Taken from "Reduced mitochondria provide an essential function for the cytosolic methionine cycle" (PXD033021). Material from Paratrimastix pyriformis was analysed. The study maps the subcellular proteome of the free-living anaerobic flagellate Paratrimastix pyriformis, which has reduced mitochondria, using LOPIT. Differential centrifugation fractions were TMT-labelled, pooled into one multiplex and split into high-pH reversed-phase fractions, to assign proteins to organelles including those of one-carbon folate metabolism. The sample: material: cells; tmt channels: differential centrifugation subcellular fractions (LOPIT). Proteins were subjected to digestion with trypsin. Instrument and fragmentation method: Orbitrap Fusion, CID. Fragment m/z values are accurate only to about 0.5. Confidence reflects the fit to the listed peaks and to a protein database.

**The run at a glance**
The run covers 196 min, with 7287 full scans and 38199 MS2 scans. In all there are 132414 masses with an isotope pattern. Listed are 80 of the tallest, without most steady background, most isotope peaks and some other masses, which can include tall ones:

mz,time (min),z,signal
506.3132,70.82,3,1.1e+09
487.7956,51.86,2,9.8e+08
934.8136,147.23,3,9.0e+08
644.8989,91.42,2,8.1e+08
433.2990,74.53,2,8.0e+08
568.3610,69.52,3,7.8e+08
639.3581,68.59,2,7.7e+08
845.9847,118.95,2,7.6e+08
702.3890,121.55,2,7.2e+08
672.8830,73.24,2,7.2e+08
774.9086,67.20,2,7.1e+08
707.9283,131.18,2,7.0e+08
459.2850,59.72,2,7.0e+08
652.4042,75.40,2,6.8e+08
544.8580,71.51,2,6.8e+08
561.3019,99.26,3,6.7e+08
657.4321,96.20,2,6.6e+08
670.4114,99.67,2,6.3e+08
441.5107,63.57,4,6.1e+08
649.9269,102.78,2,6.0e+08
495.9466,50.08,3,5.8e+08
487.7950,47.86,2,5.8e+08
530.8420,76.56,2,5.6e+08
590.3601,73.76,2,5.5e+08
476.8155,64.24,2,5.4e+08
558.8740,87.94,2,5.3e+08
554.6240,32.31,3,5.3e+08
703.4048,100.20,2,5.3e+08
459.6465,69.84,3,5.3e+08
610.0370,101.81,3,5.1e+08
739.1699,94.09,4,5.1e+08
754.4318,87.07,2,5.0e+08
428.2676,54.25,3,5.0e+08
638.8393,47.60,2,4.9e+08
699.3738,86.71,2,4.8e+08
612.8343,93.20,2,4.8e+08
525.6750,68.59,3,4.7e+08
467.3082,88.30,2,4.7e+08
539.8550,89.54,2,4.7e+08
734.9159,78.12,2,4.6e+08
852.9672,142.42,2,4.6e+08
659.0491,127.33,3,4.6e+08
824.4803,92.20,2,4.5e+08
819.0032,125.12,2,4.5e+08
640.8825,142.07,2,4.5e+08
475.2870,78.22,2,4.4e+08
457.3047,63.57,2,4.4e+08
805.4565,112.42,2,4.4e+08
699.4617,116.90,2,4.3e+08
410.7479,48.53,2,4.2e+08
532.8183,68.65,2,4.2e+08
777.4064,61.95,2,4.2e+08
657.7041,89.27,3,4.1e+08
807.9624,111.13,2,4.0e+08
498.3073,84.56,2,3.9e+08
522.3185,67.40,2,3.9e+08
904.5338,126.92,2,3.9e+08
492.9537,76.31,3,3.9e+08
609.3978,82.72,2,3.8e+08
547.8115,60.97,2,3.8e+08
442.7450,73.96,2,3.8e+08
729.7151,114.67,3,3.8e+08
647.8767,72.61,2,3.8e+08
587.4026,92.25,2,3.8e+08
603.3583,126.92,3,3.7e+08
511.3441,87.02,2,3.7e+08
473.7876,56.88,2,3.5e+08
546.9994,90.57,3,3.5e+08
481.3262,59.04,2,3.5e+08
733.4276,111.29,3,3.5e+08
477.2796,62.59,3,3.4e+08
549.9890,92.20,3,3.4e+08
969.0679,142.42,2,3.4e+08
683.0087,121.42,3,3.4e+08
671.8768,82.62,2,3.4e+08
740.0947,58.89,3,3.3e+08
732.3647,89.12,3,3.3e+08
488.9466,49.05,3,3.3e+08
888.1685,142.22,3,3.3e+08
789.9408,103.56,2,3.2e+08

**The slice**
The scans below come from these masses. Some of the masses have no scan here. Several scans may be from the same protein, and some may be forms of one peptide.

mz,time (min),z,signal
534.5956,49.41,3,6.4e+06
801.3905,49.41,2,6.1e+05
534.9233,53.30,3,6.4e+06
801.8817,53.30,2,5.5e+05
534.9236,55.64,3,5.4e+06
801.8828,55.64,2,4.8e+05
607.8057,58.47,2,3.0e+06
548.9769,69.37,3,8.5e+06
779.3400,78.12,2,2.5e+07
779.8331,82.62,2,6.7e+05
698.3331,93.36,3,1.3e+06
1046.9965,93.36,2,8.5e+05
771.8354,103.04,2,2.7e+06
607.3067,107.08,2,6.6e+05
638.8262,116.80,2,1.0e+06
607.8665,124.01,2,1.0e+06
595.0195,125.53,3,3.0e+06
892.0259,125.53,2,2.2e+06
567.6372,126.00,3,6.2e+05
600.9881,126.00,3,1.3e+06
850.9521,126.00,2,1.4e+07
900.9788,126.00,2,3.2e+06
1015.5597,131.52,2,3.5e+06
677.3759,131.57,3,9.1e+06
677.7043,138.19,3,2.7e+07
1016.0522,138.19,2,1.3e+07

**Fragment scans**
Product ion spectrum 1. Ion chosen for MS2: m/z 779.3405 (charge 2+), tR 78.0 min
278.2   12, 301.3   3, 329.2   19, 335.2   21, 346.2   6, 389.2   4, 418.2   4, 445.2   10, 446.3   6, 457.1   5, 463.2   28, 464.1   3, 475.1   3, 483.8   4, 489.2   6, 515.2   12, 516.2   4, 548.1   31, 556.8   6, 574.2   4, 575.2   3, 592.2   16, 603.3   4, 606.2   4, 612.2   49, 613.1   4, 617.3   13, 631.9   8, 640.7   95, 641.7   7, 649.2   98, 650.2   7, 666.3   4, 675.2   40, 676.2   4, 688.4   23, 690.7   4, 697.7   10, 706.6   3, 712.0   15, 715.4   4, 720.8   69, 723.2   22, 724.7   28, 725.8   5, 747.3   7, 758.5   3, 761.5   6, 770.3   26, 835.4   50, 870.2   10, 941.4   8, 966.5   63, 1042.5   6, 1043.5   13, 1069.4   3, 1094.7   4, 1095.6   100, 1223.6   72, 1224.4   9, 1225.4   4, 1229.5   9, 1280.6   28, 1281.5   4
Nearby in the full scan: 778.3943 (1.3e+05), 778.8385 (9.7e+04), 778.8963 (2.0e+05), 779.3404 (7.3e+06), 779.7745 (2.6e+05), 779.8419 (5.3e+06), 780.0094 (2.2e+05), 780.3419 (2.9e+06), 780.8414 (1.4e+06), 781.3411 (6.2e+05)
Peak identities:
- y2 +C[+57.0215]V, 278.2
- y3 +G, 335.2
- y4 +Q, 463.2
- y5 +E, 592.2
- y6 +M, 723.2
- y7 +M[+15.9949], 870.2
- y8 +A, 941.4
- y9 +Q, 1069.4
- y10 +C[+57.0215], 1229.5
- b1 +[+229.1629]-V, 329.2
- b2 +C[+57.0215], 489.2
- b3 +Q, 617.3
- b4 +A, 688.4
- b5 +M[+15.9949], 835.4
- b6 +M, 966.5
- b7 +E, 1095.6
- b8 +Q, 1223.6
- b9 +G, 1280.6
- y4-H2O, 445.2
- y5-H2O, 574.2
- a1, 301.3
- precursor-H2O++, 770.3
- y4 M+1, 464.1
- b9 M+1, 1281.5
Best match: [+229.1629]-VC[+57.0215]QAM[+15.9949]MEQGC[+57.0215]V
Reliability: 0.99
Source protein: Glutamate dehydrogenase (PAPYR_6291, A0ABQ8UHX7)

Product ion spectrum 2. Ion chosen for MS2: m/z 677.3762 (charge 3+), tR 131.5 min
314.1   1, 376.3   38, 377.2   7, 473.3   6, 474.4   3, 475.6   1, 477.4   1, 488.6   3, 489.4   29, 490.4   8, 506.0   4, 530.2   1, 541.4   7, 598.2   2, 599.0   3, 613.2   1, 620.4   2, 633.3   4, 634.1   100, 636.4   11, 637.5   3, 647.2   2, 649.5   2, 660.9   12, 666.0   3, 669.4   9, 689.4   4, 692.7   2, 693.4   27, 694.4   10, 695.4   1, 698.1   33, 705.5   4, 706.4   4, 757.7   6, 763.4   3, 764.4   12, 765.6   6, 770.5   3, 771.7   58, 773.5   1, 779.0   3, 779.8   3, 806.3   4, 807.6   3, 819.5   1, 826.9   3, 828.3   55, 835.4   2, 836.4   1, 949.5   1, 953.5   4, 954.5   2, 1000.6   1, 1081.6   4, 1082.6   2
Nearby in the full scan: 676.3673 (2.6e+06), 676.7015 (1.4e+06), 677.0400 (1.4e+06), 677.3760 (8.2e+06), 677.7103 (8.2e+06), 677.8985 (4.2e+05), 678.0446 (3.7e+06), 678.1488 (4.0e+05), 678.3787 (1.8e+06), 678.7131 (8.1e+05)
Peak identities:
- y1 +K[+229.1629], 376.3
- y2 +L, 489.4
- y3 +F, 636.4
- y4 +G, 693.4
- y5 +A, 764.4
- b5, 806.3
- b6 +F, 953.5
- b7++ +G, 506.0
- b8 +A, 1081.6
- b8++, 541.4
- b10++ +NA, 634.1
- b12++ +AG, 698.1
- b13++ +F, 771.7
- b14++ +L, 828.3
- y11++ or b11++, 669.4
- y1 M+1, 377.2
- y2 M+1, 490.4
- y3 M+1, 637.5
- y4 M+1, 694.4
- y5 M+1, 765.6
- b6 M+1, 954.5
- b8 M+1, 1082.6
Best match: [+229.1629]-GQDYLFGANAAGFLK[+229.1629]
Reliability: 0.99
Source protein: Glutamate dehydrogenase (PAPYR_6291, A0ABQ8UHX7)

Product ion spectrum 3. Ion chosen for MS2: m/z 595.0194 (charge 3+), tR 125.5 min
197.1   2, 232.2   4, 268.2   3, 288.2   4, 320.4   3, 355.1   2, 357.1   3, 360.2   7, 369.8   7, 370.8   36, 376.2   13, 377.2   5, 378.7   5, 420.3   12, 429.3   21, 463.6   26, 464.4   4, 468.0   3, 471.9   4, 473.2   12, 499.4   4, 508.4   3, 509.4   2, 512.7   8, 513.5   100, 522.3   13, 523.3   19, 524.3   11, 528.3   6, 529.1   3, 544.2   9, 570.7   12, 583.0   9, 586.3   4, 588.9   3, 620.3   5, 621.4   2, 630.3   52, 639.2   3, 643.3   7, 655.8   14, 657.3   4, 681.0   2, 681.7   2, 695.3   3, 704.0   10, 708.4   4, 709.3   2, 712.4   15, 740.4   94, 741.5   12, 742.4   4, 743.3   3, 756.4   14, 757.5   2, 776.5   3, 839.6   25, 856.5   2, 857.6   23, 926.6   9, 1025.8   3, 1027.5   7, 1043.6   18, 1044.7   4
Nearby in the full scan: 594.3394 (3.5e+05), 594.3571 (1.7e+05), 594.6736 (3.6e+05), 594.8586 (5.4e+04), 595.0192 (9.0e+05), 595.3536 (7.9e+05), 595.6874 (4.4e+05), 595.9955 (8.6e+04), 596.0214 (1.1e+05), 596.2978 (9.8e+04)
Peak identities:
- y2 +GR, 232.2
- y3 +Q, 360.2
- y4 +L, 473.2
- y5 +A, 544.2
- y6 +V, 643.3
- y7 +P, 740.4
- y7++, 370.8
- y8 +W, 926.6
- y8++, 463.6
- y9 +T, 1027.5
- b4, 657.3
- b5 +V, 756.4
- b6 +T, 857.6
- b6++, 429.3
- b7 +W, 1043.6
- b7++, 522.3
- b8++ +P, 570.7
- b9++ +V, 620.3
- b10++ +A, 655.8
- b11++ +L, 712.4
- b12++ +Q, 776.5
- b6-H2O, 839.6
- b7-H2O++, 513.5
- y7 M+1, 741.5
- b5 M+1, 757.5
- b7 M+1, 1044.7
Best match: [+229.1629]-VIQSVTWPVALQGR
Reliability: 0.99
Source protein: RNA helicase (PAPYR_3459, A0ABQ8UQV3)

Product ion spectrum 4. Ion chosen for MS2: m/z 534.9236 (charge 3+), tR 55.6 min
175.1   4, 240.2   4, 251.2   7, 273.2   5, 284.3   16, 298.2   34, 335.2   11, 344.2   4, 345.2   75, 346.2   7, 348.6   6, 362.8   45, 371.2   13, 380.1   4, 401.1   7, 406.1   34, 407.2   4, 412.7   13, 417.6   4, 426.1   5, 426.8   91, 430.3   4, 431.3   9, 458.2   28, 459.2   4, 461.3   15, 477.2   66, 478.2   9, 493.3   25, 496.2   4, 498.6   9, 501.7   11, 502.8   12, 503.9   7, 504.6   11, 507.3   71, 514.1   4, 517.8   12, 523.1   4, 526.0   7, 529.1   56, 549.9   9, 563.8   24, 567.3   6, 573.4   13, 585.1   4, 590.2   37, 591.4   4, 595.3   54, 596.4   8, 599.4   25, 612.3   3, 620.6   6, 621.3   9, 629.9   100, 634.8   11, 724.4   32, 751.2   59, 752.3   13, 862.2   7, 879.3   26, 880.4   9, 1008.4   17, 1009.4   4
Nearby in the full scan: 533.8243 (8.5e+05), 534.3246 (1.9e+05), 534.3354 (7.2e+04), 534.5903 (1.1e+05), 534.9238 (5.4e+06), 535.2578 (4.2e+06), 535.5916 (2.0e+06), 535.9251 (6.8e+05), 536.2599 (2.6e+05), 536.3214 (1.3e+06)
Peak identities:
- y1 +R, 175.1
- y2 +C[+57.0215], 335.2
- y3 +A, 406.1
- y4 +A, 477.2
- y5 +L, 590.2
- y7 +Q[+0.9840]C[+57.0215], 879.3
- y8 +E, 1008.4
- y8++, 504.6
- y9++ +H, 573.4
- y10++ +I, 629.9
- b1 +[+229.1629]-D, 345.2
- b2 +I, 458.2
- b3 +H, 595.3
- b3++, 298.2
- b4 +E, 724.4
- b4++, 362.8
- b6++ +Q[+0.9840]C[+57.0215], 507.3
- b7++ +L, 563.8
- b8++ +A, 599.4
- b9++ +A, 634.8
- a2, 430.3
- a3, 567.3
- y10-NH3++ or y10-H2O++, 621.3
- precursor-H2O+++, 529.1
- y3 M+1, 407.2
- y4 M+1, 478.2
- y5 M+1, 591.4
- b3 M+1, 596.4
- y7 M+1, 880.4
- y8 M+1, 1009.4
Best match: [+229.1629]-DIHEQ[+0.9840]C[+57.0215]LAAC[+57.0215]R
Reliability: 0.90
Source protein: Glutamate dehydrogenase (PAPYR_6291, A0ABQ8UHX7)

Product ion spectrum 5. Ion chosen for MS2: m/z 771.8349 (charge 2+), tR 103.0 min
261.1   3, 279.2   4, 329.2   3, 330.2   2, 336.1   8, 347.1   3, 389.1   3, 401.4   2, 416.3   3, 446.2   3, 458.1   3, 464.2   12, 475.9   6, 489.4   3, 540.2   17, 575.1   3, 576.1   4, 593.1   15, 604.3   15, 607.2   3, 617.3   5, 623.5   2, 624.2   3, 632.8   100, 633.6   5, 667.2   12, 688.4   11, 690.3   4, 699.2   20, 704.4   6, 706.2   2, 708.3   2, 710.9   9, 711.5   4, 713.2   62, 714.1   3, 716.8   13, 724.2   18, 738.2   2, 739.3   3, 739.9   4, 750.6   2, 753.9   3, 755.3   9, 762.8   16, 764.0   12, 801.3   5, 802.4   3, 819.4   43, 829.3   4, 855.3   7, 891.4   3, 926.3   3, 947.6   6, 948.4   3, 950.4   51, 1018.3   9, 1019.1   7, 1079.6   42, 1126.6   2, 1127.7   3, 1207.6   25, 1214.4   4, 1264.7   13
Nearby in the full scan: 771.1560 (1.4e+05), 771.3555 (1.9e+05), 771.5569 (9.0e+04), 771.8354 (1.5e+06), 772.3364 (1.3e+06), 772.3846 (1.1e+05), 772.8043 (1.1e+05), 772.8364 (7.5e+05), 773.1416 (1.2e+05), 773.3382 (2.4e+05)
Peak identities: none
Best match: unidentified

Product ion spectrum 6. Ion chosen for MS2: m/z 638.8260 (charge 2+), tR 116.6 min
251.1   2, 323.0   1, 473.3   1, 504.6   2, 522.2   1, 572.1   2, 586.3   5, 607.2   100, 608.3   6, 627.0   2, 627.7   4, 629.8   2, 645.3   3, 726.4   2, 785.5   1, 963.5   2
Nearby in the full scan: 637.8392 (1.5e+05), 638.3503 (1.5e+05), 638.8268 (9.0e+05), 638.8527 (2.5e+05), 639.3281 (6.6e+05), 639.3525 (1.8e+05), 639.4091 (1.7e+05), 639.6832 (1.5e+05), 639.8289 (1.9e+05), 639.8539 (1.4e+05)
Peak identities: none
Best match: unknown

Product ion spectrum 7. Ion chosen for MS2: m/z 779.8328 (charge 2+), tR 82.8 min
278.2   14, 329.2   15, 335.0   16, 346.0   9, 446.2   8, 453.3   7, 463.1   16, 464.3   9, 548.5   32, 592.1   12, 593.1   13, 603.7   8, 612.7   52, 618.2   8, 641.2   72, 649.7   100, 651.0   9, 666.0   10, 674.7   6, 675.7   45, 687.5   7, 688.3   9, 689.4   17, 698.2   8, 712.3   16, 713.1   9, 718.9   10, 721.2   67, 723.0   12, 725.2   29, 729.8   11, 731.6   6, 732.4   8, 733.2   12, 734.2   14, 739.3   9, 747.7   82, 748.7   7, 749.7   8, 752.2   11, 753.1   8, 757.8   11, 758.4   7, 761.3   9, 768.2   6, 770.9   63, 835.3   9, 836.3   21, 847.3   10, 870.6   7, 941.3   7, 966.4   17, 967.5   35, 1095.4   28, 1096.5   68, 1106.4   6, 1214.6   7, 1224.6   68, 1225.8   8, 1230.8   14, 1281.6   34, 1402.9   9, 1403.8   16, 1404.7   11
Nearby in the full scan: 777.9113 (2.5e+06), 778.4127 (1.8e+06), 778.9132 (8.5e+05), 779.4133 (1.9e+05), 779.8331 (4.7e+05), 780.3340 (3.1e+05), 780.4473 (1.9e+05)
Relative to scan 1, this peptide measures about 0.98 Da heavier. The peaks in common include scan 1's b1, y2, y3, y4, y5 and y8.
Peak identities:
- y2 +C[+57.0215]V, 278.2
- y3 +G, 335.0
- y4 +Q, 463.1
- y5 +E, 592.1
- y8 +AM[+15.9949]M, 941.3
- b1 +[+229.1629]-V, 329.2
- b3 +C[+57.0215]Q[+0.9840], 618.2
- b4 +A, 689.4
- b5 +M[+15.9949], 836.3
- b6 +M, 967.5
- b7 +E, 1096.5
- b8 +Q, 1224.6
- b9 +G, 1281.6
- y4-NH3, 446.2
- precursor-H2O++, 770.9
- b8 M+1, 1225.8
Best match: [+229.1629]-VC[+57.0215]Q[+0.9840]AM[+15.9949]MEQGC[+57.0215]V
Reliability: 0.95
Source protein: Glutamate dehydrogenase (PAPYR_6291, A0ABQ8UHX7)

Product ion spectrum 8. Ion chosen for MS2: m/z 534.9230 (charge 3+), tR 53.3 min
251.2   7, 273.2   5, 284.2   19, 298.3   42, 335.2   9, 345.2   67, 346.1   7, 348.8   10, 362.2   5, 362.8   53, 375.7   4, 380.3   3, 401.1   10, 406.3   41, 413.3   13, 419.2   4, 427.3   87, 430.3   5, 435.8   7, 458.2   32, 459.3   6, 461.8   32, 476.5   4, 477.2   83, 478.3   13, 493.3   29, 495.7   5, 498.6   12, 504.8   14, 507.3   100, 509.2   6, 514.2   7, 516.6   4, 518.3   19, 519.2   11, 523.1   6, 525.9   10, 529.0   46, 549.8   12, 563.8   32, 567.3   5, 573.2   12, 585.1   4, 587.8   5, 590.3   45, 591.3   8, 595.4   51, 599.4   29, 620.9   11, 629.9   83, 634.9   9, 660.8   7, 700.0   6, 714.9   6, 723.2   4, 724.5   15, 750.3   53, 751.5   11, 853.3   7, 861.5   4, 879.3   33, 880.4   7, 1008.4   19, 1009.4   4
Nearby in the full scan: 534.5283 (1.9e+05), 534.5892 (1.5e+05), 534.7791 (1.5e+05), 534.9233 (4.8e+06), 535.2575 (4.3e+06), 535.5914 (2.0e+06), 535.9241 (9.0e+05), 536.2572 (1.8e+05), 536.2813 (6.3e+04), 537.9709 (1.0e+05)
Same precursor as scan 4, but 2 min earlier. Recurring here: scan 4's y2, y3, y4, y5, y7, y8, y8++ and y10++.
Peak identities:
- y2 +C[+57.0215]R, 335.2
- y3 +A, 406.3
- y4 +A, 477.2
- y5 +L, 590.3
- y6 +C[+57.0215], 750.3
- y6++, 375.7
- y7 +Q[+0.9840], 879.3
- y8 +E, 1008.4
- y8++, 504.8
- y10++ +IH, 629.9
- b1 +[+229.1629]-D, 345.2
- b2 +I, 458.2
- b3 +H, 595.4
- b3++, 298.3
- b4++ +E, 362.8
- b5 +Q[+0.9840], 853.3
- b5++, 427.3
- b6++ +C[+57.0215], 507.3
- b7++ +L, 563.8
- b8++ +A, 599.4
- b9++ +A, 634.9
- b10++ +C[+57.0215], 714.9
- y8-H2O++, 495.7
- y10-H2O++, 620.9
- a2, 430.3
- a3, 567.3
- y9++ or y5-NH3, 573.2
- precursor-H2O+++, 529.0
- y4 M+1, 478.3
- y5 M+1, 591.3
- y7 M+1, 880.4
- y8 M+1, 1009.4
Best match: [+229.1629]-DIHEQ[+0.9840]C[+57.0215]LAAC[+57.0215]R
Reliability: 0.99
Source protein: Glutamate dehydrogenase (PAPYR_6291, A0ABQ8UHX7)

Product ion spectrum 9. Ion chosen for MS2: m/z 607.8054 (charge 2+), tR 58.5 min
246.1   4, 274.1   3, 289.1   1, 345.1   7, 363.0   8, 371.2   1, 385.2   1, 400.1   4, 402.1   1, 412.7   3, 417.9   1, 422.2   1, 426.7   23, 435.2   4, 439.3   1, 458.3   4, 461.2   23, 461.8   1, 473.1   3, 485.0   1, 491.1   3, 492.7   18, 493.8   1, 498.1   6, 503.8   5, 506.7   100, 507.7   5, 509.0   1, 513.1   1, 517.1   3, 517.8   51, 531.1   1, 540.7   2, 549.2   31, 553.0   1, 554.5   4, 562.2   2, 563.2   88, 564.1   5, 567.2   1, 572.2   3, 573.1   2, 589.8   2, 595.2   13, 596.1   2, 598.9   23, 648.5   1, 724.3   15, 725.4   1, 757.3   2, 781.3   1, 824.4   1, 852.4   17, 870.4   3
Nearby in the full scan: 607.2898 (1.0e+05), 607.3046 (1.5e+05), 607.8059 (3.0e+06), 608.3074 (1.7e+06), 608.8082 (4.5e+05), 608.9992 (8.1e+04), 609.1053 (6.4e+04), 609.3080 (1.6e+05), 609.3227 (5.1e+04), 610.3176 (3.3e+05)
Relative to scan 8, the neutral mass is about 388.15 Da lighter. Recurring here: that scan's b2 and b3. Moved by the same mass: scan 8's y7 to 491.1 (y4 here).
Peak identities:
- y3 +C[+57.0215]LA, 363.0
- y4 +Q, 491.1
- y6 +HE, 757.3
- y7 +I, 870.4
- b2 +[+229.1629]-DI, 458.3
- b3 +H, 595.2
- b4 +E, 724.3
- b5 +Q, 852.4
- b6++ +C[+57.0215], 506.7
- b7++ +L, 563.2
- y4-H2O, 473.1
- b5++ or y7-H2O++, 426.7
- precursor-H2O++, 598.9
- b3 M+1, 596.1
- b4 M+1, 725.4
Best match: [+229.1629]-DIHEQC[+57.0215]LA
Reliability: 0.99
Source protein: Glutamate dehydrogenase (PAPYR_6291, A0ABQ8UHX7)

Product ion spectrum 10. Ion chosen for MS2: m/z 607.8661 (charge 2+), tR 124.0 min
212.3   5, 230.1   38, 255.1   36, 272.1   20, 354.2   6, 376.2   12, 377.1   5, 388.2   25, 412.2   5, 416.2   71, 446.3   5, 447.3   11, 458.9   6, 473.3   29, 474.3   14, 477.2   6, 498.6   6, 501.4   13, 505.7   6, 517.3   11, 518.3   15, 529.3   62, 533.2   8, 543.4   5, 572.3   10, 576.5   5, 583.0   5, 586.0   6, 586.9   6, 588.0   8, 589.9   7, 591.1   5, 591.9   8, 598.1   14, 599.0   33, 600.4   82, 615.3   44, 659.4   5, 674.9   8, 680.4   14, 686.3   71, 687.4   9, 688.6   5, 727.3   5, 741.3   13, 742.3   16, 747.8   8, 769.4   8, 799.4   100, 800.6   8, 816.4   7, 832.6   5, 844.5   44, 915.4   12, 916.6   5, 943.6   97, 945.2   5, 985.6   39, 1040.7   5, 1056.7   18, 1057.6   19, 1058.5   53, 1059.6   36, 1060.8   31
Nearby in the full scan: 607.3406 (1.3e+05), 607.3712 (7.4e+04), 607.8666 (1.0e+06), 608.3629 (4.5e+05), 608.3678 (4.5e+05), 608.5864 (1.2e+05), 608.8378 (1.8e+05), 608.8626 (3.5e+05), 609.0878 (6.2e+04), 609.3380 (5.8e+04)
Peak identities:
- y2 +PR, 272.1
- y4 +FV, 518.3
- y5 +P, 615.3
- y6 +A, 686.3
- y7 +L, 799.4
- b1 +[+229.1629]-W, 416.2
- b2 +L, 529.3
- b3 +A, 600.4
- b5 +PF, 844.5
- b6 +V, 943.6
- b7 +P, 1040.7
- y2-NH3, 255.1
- y3-NH3, 354.2
- a1, 388.2
- a2, 501.4
- a3, 572.3
- a5, 816.4
- precursor-H2O++, 599.0
- y6 M+1, 687.4
- y7 M+1, 800.6
Best match: [+229.1629]-WLAPFVPR
Reliability: 0.99
Source protein: Secreted protein (PAPYR_9794, A0ABQ8UER6)

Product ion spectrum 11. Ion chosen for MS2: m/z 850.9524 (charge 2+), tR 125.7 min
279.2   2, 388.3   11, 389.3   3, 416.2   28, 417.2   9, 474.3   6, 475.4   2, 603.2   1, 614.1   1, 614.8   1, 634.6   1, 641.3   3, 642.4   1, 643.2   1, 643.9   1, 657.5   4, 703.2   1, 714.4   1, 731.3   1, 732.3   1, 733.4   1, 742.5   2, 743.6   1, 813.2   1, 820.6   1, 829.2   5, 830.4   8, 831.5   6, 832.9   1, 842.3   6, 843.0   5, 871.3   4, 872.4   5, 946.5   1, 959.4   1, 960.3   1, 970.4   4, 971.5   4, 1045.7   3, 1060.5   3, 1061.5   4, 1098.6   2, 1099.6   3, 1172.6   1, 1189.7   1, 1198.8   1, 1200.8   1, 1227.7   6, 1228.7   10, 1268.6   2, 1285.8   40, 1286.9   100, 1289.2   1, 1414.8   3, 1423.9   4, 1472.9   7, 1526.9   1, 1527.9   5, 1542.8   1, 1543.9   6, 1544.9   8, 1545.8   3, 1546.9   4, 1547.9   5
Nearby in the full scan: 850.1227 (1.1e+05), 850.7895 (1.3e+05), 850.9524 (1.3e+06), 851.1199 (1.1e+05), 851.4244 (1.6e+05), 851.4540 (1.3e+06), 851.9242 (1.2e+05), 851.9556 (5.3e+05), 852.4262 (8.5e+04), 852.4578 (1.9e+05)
Peak identities:
- y3 +WLR, 474.3
- y6 +VQE, 830.4
- y8 +TE, 1060.5
- y10 +PQ, 1285.8
- b1 +[+229.1629]-W, 416.2
- b3 +PQ, 641.3
- b5 +TE, 871.3
- b6 +V, 970.4
- b7 +Q, 1098.6
- b8 +E, 1227.7
- a1, 388.3
- b1 M+1, 417.2
- y3 M+1, 475.4
- b3 M+1, 642.4
- y6 M+1, 831.5
Best match: [+229.1629]-WPQTEVQEWLR
Reliability: 0.99
Source protein: RNA helicase (PAPYR_3459, A0ABQ8UQV3)

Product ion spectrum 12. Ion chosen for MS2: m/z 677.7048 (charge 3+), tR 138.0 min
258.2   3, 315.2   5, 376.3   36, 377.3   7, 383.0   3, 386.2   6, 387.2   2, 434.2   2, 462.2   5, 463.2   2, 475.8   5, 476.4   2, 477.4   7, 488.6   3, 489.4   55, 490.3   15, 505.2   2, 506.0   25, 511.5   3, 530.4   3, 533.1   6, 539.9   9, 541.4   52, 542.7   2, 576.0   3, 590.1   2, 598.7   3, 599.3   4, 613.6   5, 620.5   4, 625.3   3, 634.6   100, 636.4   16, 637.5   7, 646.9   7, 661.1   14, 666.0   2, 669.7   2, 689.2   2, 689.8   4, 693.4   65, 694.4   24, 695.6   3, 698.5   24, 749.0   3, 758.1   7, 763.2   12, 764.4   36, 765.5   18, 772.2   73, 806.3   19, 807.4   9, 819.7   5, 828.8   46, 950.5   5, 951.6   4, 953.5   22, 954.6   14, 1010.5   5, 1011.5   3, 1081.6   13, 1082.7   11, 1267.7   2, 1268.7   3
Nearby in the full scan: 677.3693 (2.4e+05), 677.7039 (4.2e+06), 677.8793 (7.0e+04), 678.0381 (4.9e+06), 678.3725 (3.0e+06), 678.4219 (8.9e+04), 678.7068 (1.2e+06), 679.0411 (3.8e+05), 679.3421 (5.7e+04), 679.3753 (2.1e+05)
Against scan 2, the neutral mass is about 0.99 Da heavier. Recurring here: scan 2's b12++, b13++, b14++, y1, y2, y3, y4 and y5.
Peak identities:
- y1 +K[+229.1629], 376.3
- y2 +L, 489.4
- y3 +F, 636.4
- y4 +G, 693.4
- y5 +A, 764.4
- y7 +N[+0.9840]A, 950.5
- y7++, 475.8
- y8++ +A, 511.5
- y9++ +G, 539.9
- y10++ +F, 613.6
- b3 +[+229.1629]-GQD, 530.4
- b5 +YL, 806.3
- b6 +F, 953.5
- b7 +G, 1010.5
- b7++, 506.0
- b8 +A, 1081.6
- b8++, 541.4
- b10 +N[+0.9840]A, 1267.7
- b10++, 634.6
- b12++ +AG, 698.5
- b13++ +F, 772.2
- b14++ +L, 828.8
- b10-H2O++, 625.3
- b11-H2O++ or y11-H2O++, 661.1
- y1 M+1, 377.3
- y2 M+1, 490.3
- y3 M+1, 637.5
- y4 M+1, 694.4
- y5 M+1, 765.5
- b5 M+1, 807.4
- b6 M+1, 954.6
- b7 M+1, 1011.5
- b8 M+1, 1082.7
Best match: [+229.1629]-GQDYLFGAN[+0.9840]AAGFLK[+229.1629]
Reliability: 0.95
Source protein: Glutamate dehydrogenase (PAPYR_6291, A0ABQ8UHX7)

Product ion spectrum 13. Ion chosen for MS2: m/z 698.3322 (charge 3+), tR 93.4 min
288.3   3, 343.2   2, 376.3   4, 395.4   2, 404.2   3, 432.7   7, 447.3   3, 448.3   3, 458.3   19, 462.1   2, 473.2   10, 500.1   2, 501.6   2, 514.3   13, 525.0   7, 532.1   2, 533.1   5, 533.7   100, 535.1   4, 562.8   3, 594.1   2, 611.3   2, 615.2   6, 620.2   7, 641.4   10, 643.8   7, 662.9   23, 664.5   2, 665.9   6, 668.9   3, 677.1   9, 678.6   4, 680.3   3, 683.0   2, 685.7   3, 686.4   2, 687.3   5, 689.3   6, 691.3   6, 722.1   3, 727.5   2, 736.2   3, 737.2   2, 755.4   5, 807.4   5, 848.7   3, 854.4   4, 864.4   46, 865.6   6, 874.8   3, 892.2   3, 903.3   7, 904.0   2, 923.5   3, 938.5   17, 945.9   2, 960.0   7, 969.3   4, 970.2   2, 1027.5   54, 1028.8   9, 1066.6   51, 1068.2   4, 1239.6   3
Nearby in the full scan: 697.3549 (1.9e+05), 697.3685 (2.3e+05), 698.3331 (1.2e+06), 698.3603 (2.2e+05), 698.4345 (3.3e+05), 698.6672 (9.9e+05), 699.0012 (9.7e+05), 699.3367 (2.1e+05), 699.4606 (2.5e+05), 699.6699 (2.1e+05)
Peak identities:
- y2 +IR, 288.3
- y4 +QG, 473.2
- y6 +AM[+15.9949], 691.3
- y7 +Y, 854.4
- y8 +D, 969.3
- y9 +P, 1066.6
- y9++, 533.7
- y10++ +Y, 615.2
- y11++ +G, 643.8
- b5, 807.4
- b6 +G, 864.4
- b7 +Y, 1027.5
- b7++, 514.3
- b8++ +P, 562.8
- b9 +D, 1239.6
- b13++, 874.8
- b15++ +GI, 960.0
- b9-H2O++, 611.3
- y8 M+1, 970.2
Best match: [+229.1629]-TFEEAGYPDYAM[+15.9949]QGIR
Reliability: 0.99
Source protein: RNA helicase (PAPYR_3459, A0ABQ8UQV3)

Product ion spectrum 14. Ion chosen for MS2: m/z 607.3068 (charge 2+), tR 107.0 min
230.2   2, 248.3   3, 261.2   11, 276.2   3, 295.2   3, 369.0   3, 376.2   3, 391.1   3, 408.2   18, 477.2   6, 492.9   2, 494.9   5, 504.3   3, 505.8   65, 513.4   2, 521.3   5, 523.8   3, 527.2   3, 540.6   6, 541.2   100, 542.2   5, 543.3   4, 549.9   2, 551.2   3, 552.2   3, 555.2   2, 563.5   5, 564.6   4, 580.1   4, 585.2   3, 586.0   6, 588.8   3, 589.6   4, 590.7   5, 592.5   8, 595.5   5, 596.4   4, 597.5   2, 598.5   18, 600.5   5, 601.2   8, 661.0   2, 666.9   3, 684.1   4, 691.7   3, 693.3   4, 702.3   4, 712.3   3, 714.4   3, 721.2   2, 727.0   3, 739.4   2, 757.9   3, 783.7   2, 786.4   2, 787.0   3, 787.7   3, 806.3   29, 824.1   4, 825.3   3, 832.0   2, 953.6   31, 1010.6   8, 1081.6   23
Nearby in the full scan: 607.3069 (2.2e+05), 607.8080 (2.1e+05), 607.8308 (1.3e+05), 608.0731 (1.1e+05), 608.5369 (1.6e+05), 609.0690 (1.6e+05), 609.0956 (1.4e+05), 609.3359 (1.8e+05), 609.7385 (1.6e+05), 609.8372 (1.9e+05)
Compared with scan 2, the neutral mass is about 816.51 Da lighter. The peaks in common include scan 2's b5, b6 and b8.
Peak identities:
- y3 +GAN, 261.2
- y4 +F, 408.2
- y5 +L, 521.3
- b4, 693.3
- b5 +L, 806.3
- b6 +F, 953.6
- b7 +G, 1010.6
- b8 +A, 1081.6
- y5-NH3, 504.3
- b3-NH3, 513.4
- precursor-H2O++, 598.5
Best match: [+229.1629]-GQDYLFGAN
Reliability: 0.99
Source protein: Glutamate dehydrogenase (PAPYR_6291, A0ABQ8UHX7)

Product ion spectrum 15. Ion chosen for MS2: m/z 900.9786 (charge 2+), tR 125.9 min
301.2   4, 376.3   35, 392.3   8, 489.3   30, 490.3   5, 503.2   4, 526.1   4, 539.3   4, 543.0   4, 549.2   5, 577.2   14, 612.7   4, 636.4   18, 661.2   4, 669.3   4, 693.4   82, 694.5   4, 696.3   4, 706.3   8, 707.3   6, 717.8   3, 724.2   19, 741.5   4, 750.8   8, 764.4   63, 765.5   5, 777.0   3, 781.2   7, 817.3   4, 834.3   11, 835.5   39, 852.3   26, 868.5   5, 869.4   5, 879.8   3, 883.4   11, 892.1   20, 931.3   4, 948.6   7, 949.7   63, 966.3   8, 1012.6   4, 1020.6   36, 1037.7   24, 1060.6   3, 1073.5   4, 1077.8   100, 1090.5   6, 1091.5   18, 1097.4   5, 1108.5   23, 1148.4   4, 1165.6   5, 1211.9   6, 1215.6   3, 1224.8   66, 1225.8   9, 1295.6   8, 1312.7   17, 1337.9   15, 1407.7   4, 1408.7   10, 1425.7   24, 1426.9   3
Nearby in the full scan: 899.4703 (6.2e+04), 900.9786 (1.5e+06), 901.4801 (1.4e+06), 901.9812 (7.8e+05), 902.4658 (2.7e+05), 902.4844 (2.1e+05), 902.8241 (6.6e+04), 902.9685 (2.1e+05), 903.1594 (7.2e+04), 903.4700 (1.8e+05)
Against scan 2, this peptide measures about 229.16 Da lighter. Shared peaks include scan 2's y1, y2, y3, y4 and y5. Moved by the same mass: that scan's b5 to 577.2, b6 to 724.2, b8 to 852.3.
Peak identities:
- y1 +K[+229.1629], 376.3
- y2 +L, 489.3
- y3 +F, 636.4
- y4 +G, 693.4
- y5 +A, 764.4
- y6 +A, 835.5
- y7 +N, 949.7
- y8 +A, 1020.6
- y9 +G, 1077.8
- y9++, 539.3
- y10 +F, 1224.8
- y11 +L, 1337.9
- b3 +GQD, 301.2
- b5 +YL, 577.2
- b6 +F, 724.2
- b7 +G, 781.2
- b8 +A, 852.3
- b9 +N, 966.3
- b10 +A, 1037.7
- b11 +A, 1108.5
- b12 +G, 1165.6
- b13 +F, 1312.7
- b14 +L, 1425.7
- y9-NH3, 1060.6
- b6-H2O, 706.3
- b8-H2O, 834.3
- b9-H2O, 948.6
- b11-H2O, 1090.5
- b11-NH3, 1091.5
- b12-NH3, 1148.4
- b13-NH3, 1295.6
- b14-H2O, 1407.7
- b14-NH3, 1408.7
- a5, 549.2
- a6, 696.3
- precursor-H2O++, 892.1
- y2 M+1, 490.3
- y4 M+1, 694.5
- y5 M+1, 765.5
- y10 M+1, 1225.8
- b14 M+1, 1426.9
Best match: GQDYLFGANAAGFLK[+229.1629]
Reliability: 0.99
Source protein: Glutamate dehydrogenase (PAPYR_6291, A0ABQ8UHX7)

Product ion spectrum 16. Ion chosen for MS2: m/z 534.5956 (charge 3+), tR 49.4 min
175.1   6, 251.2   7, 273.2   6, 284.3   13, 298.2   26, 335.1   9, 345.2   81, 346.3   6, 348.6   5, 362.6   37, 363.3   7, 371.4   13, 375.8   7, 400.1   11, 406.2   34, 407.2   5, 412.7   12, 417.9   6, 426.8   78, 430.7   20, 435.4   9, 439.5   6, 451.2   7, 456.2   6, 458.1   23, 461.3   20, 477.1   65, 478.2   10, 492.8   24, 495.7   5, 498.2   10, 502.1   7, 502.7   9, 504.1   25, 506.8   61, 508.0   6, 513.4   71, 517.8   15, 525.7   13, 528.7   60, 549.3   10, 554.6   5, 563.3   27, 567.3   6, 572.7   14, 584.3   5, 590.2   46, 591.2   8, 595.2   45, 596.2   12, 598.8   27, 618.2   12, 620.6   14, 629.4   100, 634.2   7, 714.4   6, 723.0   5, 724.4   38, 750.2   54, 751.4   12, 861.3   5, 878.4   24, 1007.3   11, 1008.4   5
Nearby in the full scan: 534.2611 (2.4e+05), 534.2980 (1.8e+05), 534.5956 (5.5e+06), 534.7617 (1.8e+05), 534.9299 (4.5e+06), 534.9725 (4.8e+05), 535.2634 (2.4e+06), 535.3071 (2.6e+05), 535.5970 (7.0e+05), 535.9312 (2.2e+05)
Relative to scan 8, this peptide measures about 0.98 Da lighter. Recurring here: scan 8's b4++, b7++, y2, y3, y4, y5, y6 and y6++.
Peak identities:
- y1 +R, 175.1
- y2 +C[+57.0215], 335.1
- y3 +A, 406.2
- y4 +A, 477.1
- y5 +L, 590.2
- y6 +C[+57.0215], 750.2
- y6++, 375.8
- y7 +Q, 878.4
- y7++, 439.5
- y8 +E, 1007.3
- y8++, 504.1
- y9++ +H, 572.7
- y10++ +I, 629.4
- b1 +[+229.1629]-D, 345.2
- b2 +I, 458.1
- b3 +H, 595.2
- b3++, 298.2
- b4 +E, 724.4
- b4++, 362.6
- b5++ +Q, 426.8
- b6++ +C[+57.0215], 506.8
- b7++ +L, 563.3
- b8++ +A, 598.8
- b9++ +A, 634.2
- b10++ +C[+57.0215], 714.4
- y7-NH3, 861.3
- a3, 567.3
- precursor-H2O+++, 528.7
- y3 M+1, 407.2
- y4 M+1, 478.2
- y5 M+1, 591.2
- b3 M+1, 596.2
- y6 M+1, 751.4
- y8 M+1, 1008.4
Best match: [+229.1629]-DIHEQC[+57.0215]LAAC[+57.0215]R
Reliability: 0.99
Source protein: Glutamate dehydrogenase (PAPYR_6291, A0ABQ8UHX7)

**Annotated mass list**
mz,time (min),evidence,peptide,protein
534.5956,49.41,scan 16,[+229.1629]-DIHEQC[+57.0215]LAAC[+57.0215]R,Glutamate dehydrogenase (A0ABQ8UHX7)
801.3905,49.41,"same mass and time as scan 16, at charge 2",[+229.1629]-DIHEQC[+57.0215]LAAC[+57.0215]R,Glutamate dehydrogenase (A0ABQ8UHX7)
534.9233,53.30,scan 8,[+229.1629]-DIHEQ[+0.9840]C[+57.0215]LAAC[+57.0215]R,Glutamate dehydrogenase (A0ABQ8UHX7)
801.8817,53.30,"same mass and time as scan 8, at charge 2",[+229.1629]-DIHEQ[+0.9840]C[+57.0215]LAAC[+57.0215]R,Glutamate dehydrogenase (A0ABQ8UHX7)
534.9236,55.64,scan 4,[+229.1629]-DIHEQ[+0.9840]C[+57.0215]LAAC[+57.0215]R,Glutamate dehydrogenase (A0ABQ8UHX7)
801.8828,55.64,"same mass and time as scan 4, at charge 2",[+229.1629]-DIHEQ[+0.9840]C[+57.0215]LAAC[+57.0215]R,Glutamate dehydrogenase (A0ABQ8UHX7)
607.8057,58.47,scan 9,[+229.1629]-DIHEQC[+57.0215]LA,Glutamate dehydrogenase (A0ABQ8UHX7)
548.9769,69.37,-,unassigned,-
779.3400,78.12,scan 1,[+229.1629]-VC[+57.0215]QAM[+15.9949]MEQGC[+57.0215]V,Glutamate dehydrogenase (A0ABQ8UHX7)
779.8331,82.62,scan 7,[+229.1629]-VC[+57.0215]Q[+0.9840]AM[+15.9949]MEQGC[+57.0215]V,Glutamate dehydrogenase (A0ABQ8UHX7)
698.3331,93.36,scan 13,[+229.1629]-TFEEAGYPDYAM[+15.9949]QGIR,RNA helicase (A0ABQ8UQV3)
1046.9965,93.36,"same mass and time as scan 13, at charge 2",[+229.1629]-TFEEAGYPDYAM[+15.9949]QGIR,RNA helicase (A0ABQ8UQV3)
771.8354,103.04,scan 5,unassigned,-
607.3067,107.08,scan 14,[+229.1629]-GQDYLFGAN,Glutamate dehydrogenase (A0ABQ8UHX7)
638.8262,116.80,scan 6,unassigned,-
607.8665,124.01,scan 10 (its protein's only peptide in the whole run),[+229.1629]-WLAPFVPR,Secreted protein (A0ABQ8UER6) (rests on one peptide)
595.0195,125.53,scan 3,[+229.1629]-VIQSVTWPVALQGR,RNA helicase (A0ABQ8UQV3)
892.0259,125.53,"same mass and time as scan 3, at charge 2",[+229.1629]-VIQSVTWPVALQGR,RNA helicase (A0ABQ8UQV3)
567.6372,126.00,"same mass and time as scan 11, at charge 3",[+229.1629]-WPQTEVQEWLR,RNA helicase (A0ABQ8UQV3)
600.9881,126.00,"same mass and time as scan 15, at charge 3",GQDYLFGANAAGFLK[+229.1629],Glutamate dehydrogenase (A0ABQ8UHX7)
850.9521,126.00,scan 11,[+229.1629]-WPQTEVQEWLR,RNA helicase (A0ABQ8UQV3)
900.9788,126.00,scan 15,GQDYLFGANAAGFLK[+229.1629],Glutamate dehydrogenase (A0ABQ8UHX7)
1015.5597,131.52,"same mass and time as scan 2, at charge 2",[+229.1629]-GQDYLFGANAAGFLK[+229.1629],Glutamate dehydrogenase (A0ABQ8UHX7)
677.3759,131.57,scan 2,[+229.1629]-GQDYLFGANAAGFLK[+229.1629],Glutamate dehydrogenase (A0ABQ8UHX7)
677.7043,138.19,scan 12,[+229.1629]-GQDYLFGAN[+0.9840]AAGFLK[+229.1629],Glutamate dehydrogenase (A0ABQ8UHX7)
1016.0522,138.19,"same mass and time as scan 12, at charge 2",[+229.1629]-GQDYLFGAN[+0.9840]AAGFLK[+229.1629],Glutamate dehydrogenase (A0ABQ8UHX7)

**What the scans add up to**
- Scans 1, 2, 4, 7, 8, 9, 12, 14, 15 and 16: 5 peptides of Glutamate dehydrogenase (PAPYR_6291, A0ABQ8UHX7). These scans cover residues 407-417 and 422-447 of its 447 residues.
- Scans 3, 11 and 13: 3 peptides of RNA helicase (PAPYR_3459, A0ABQ8UQV3). These scans cover residues 138-148, 166-181 and 190-203 of its 647 residues.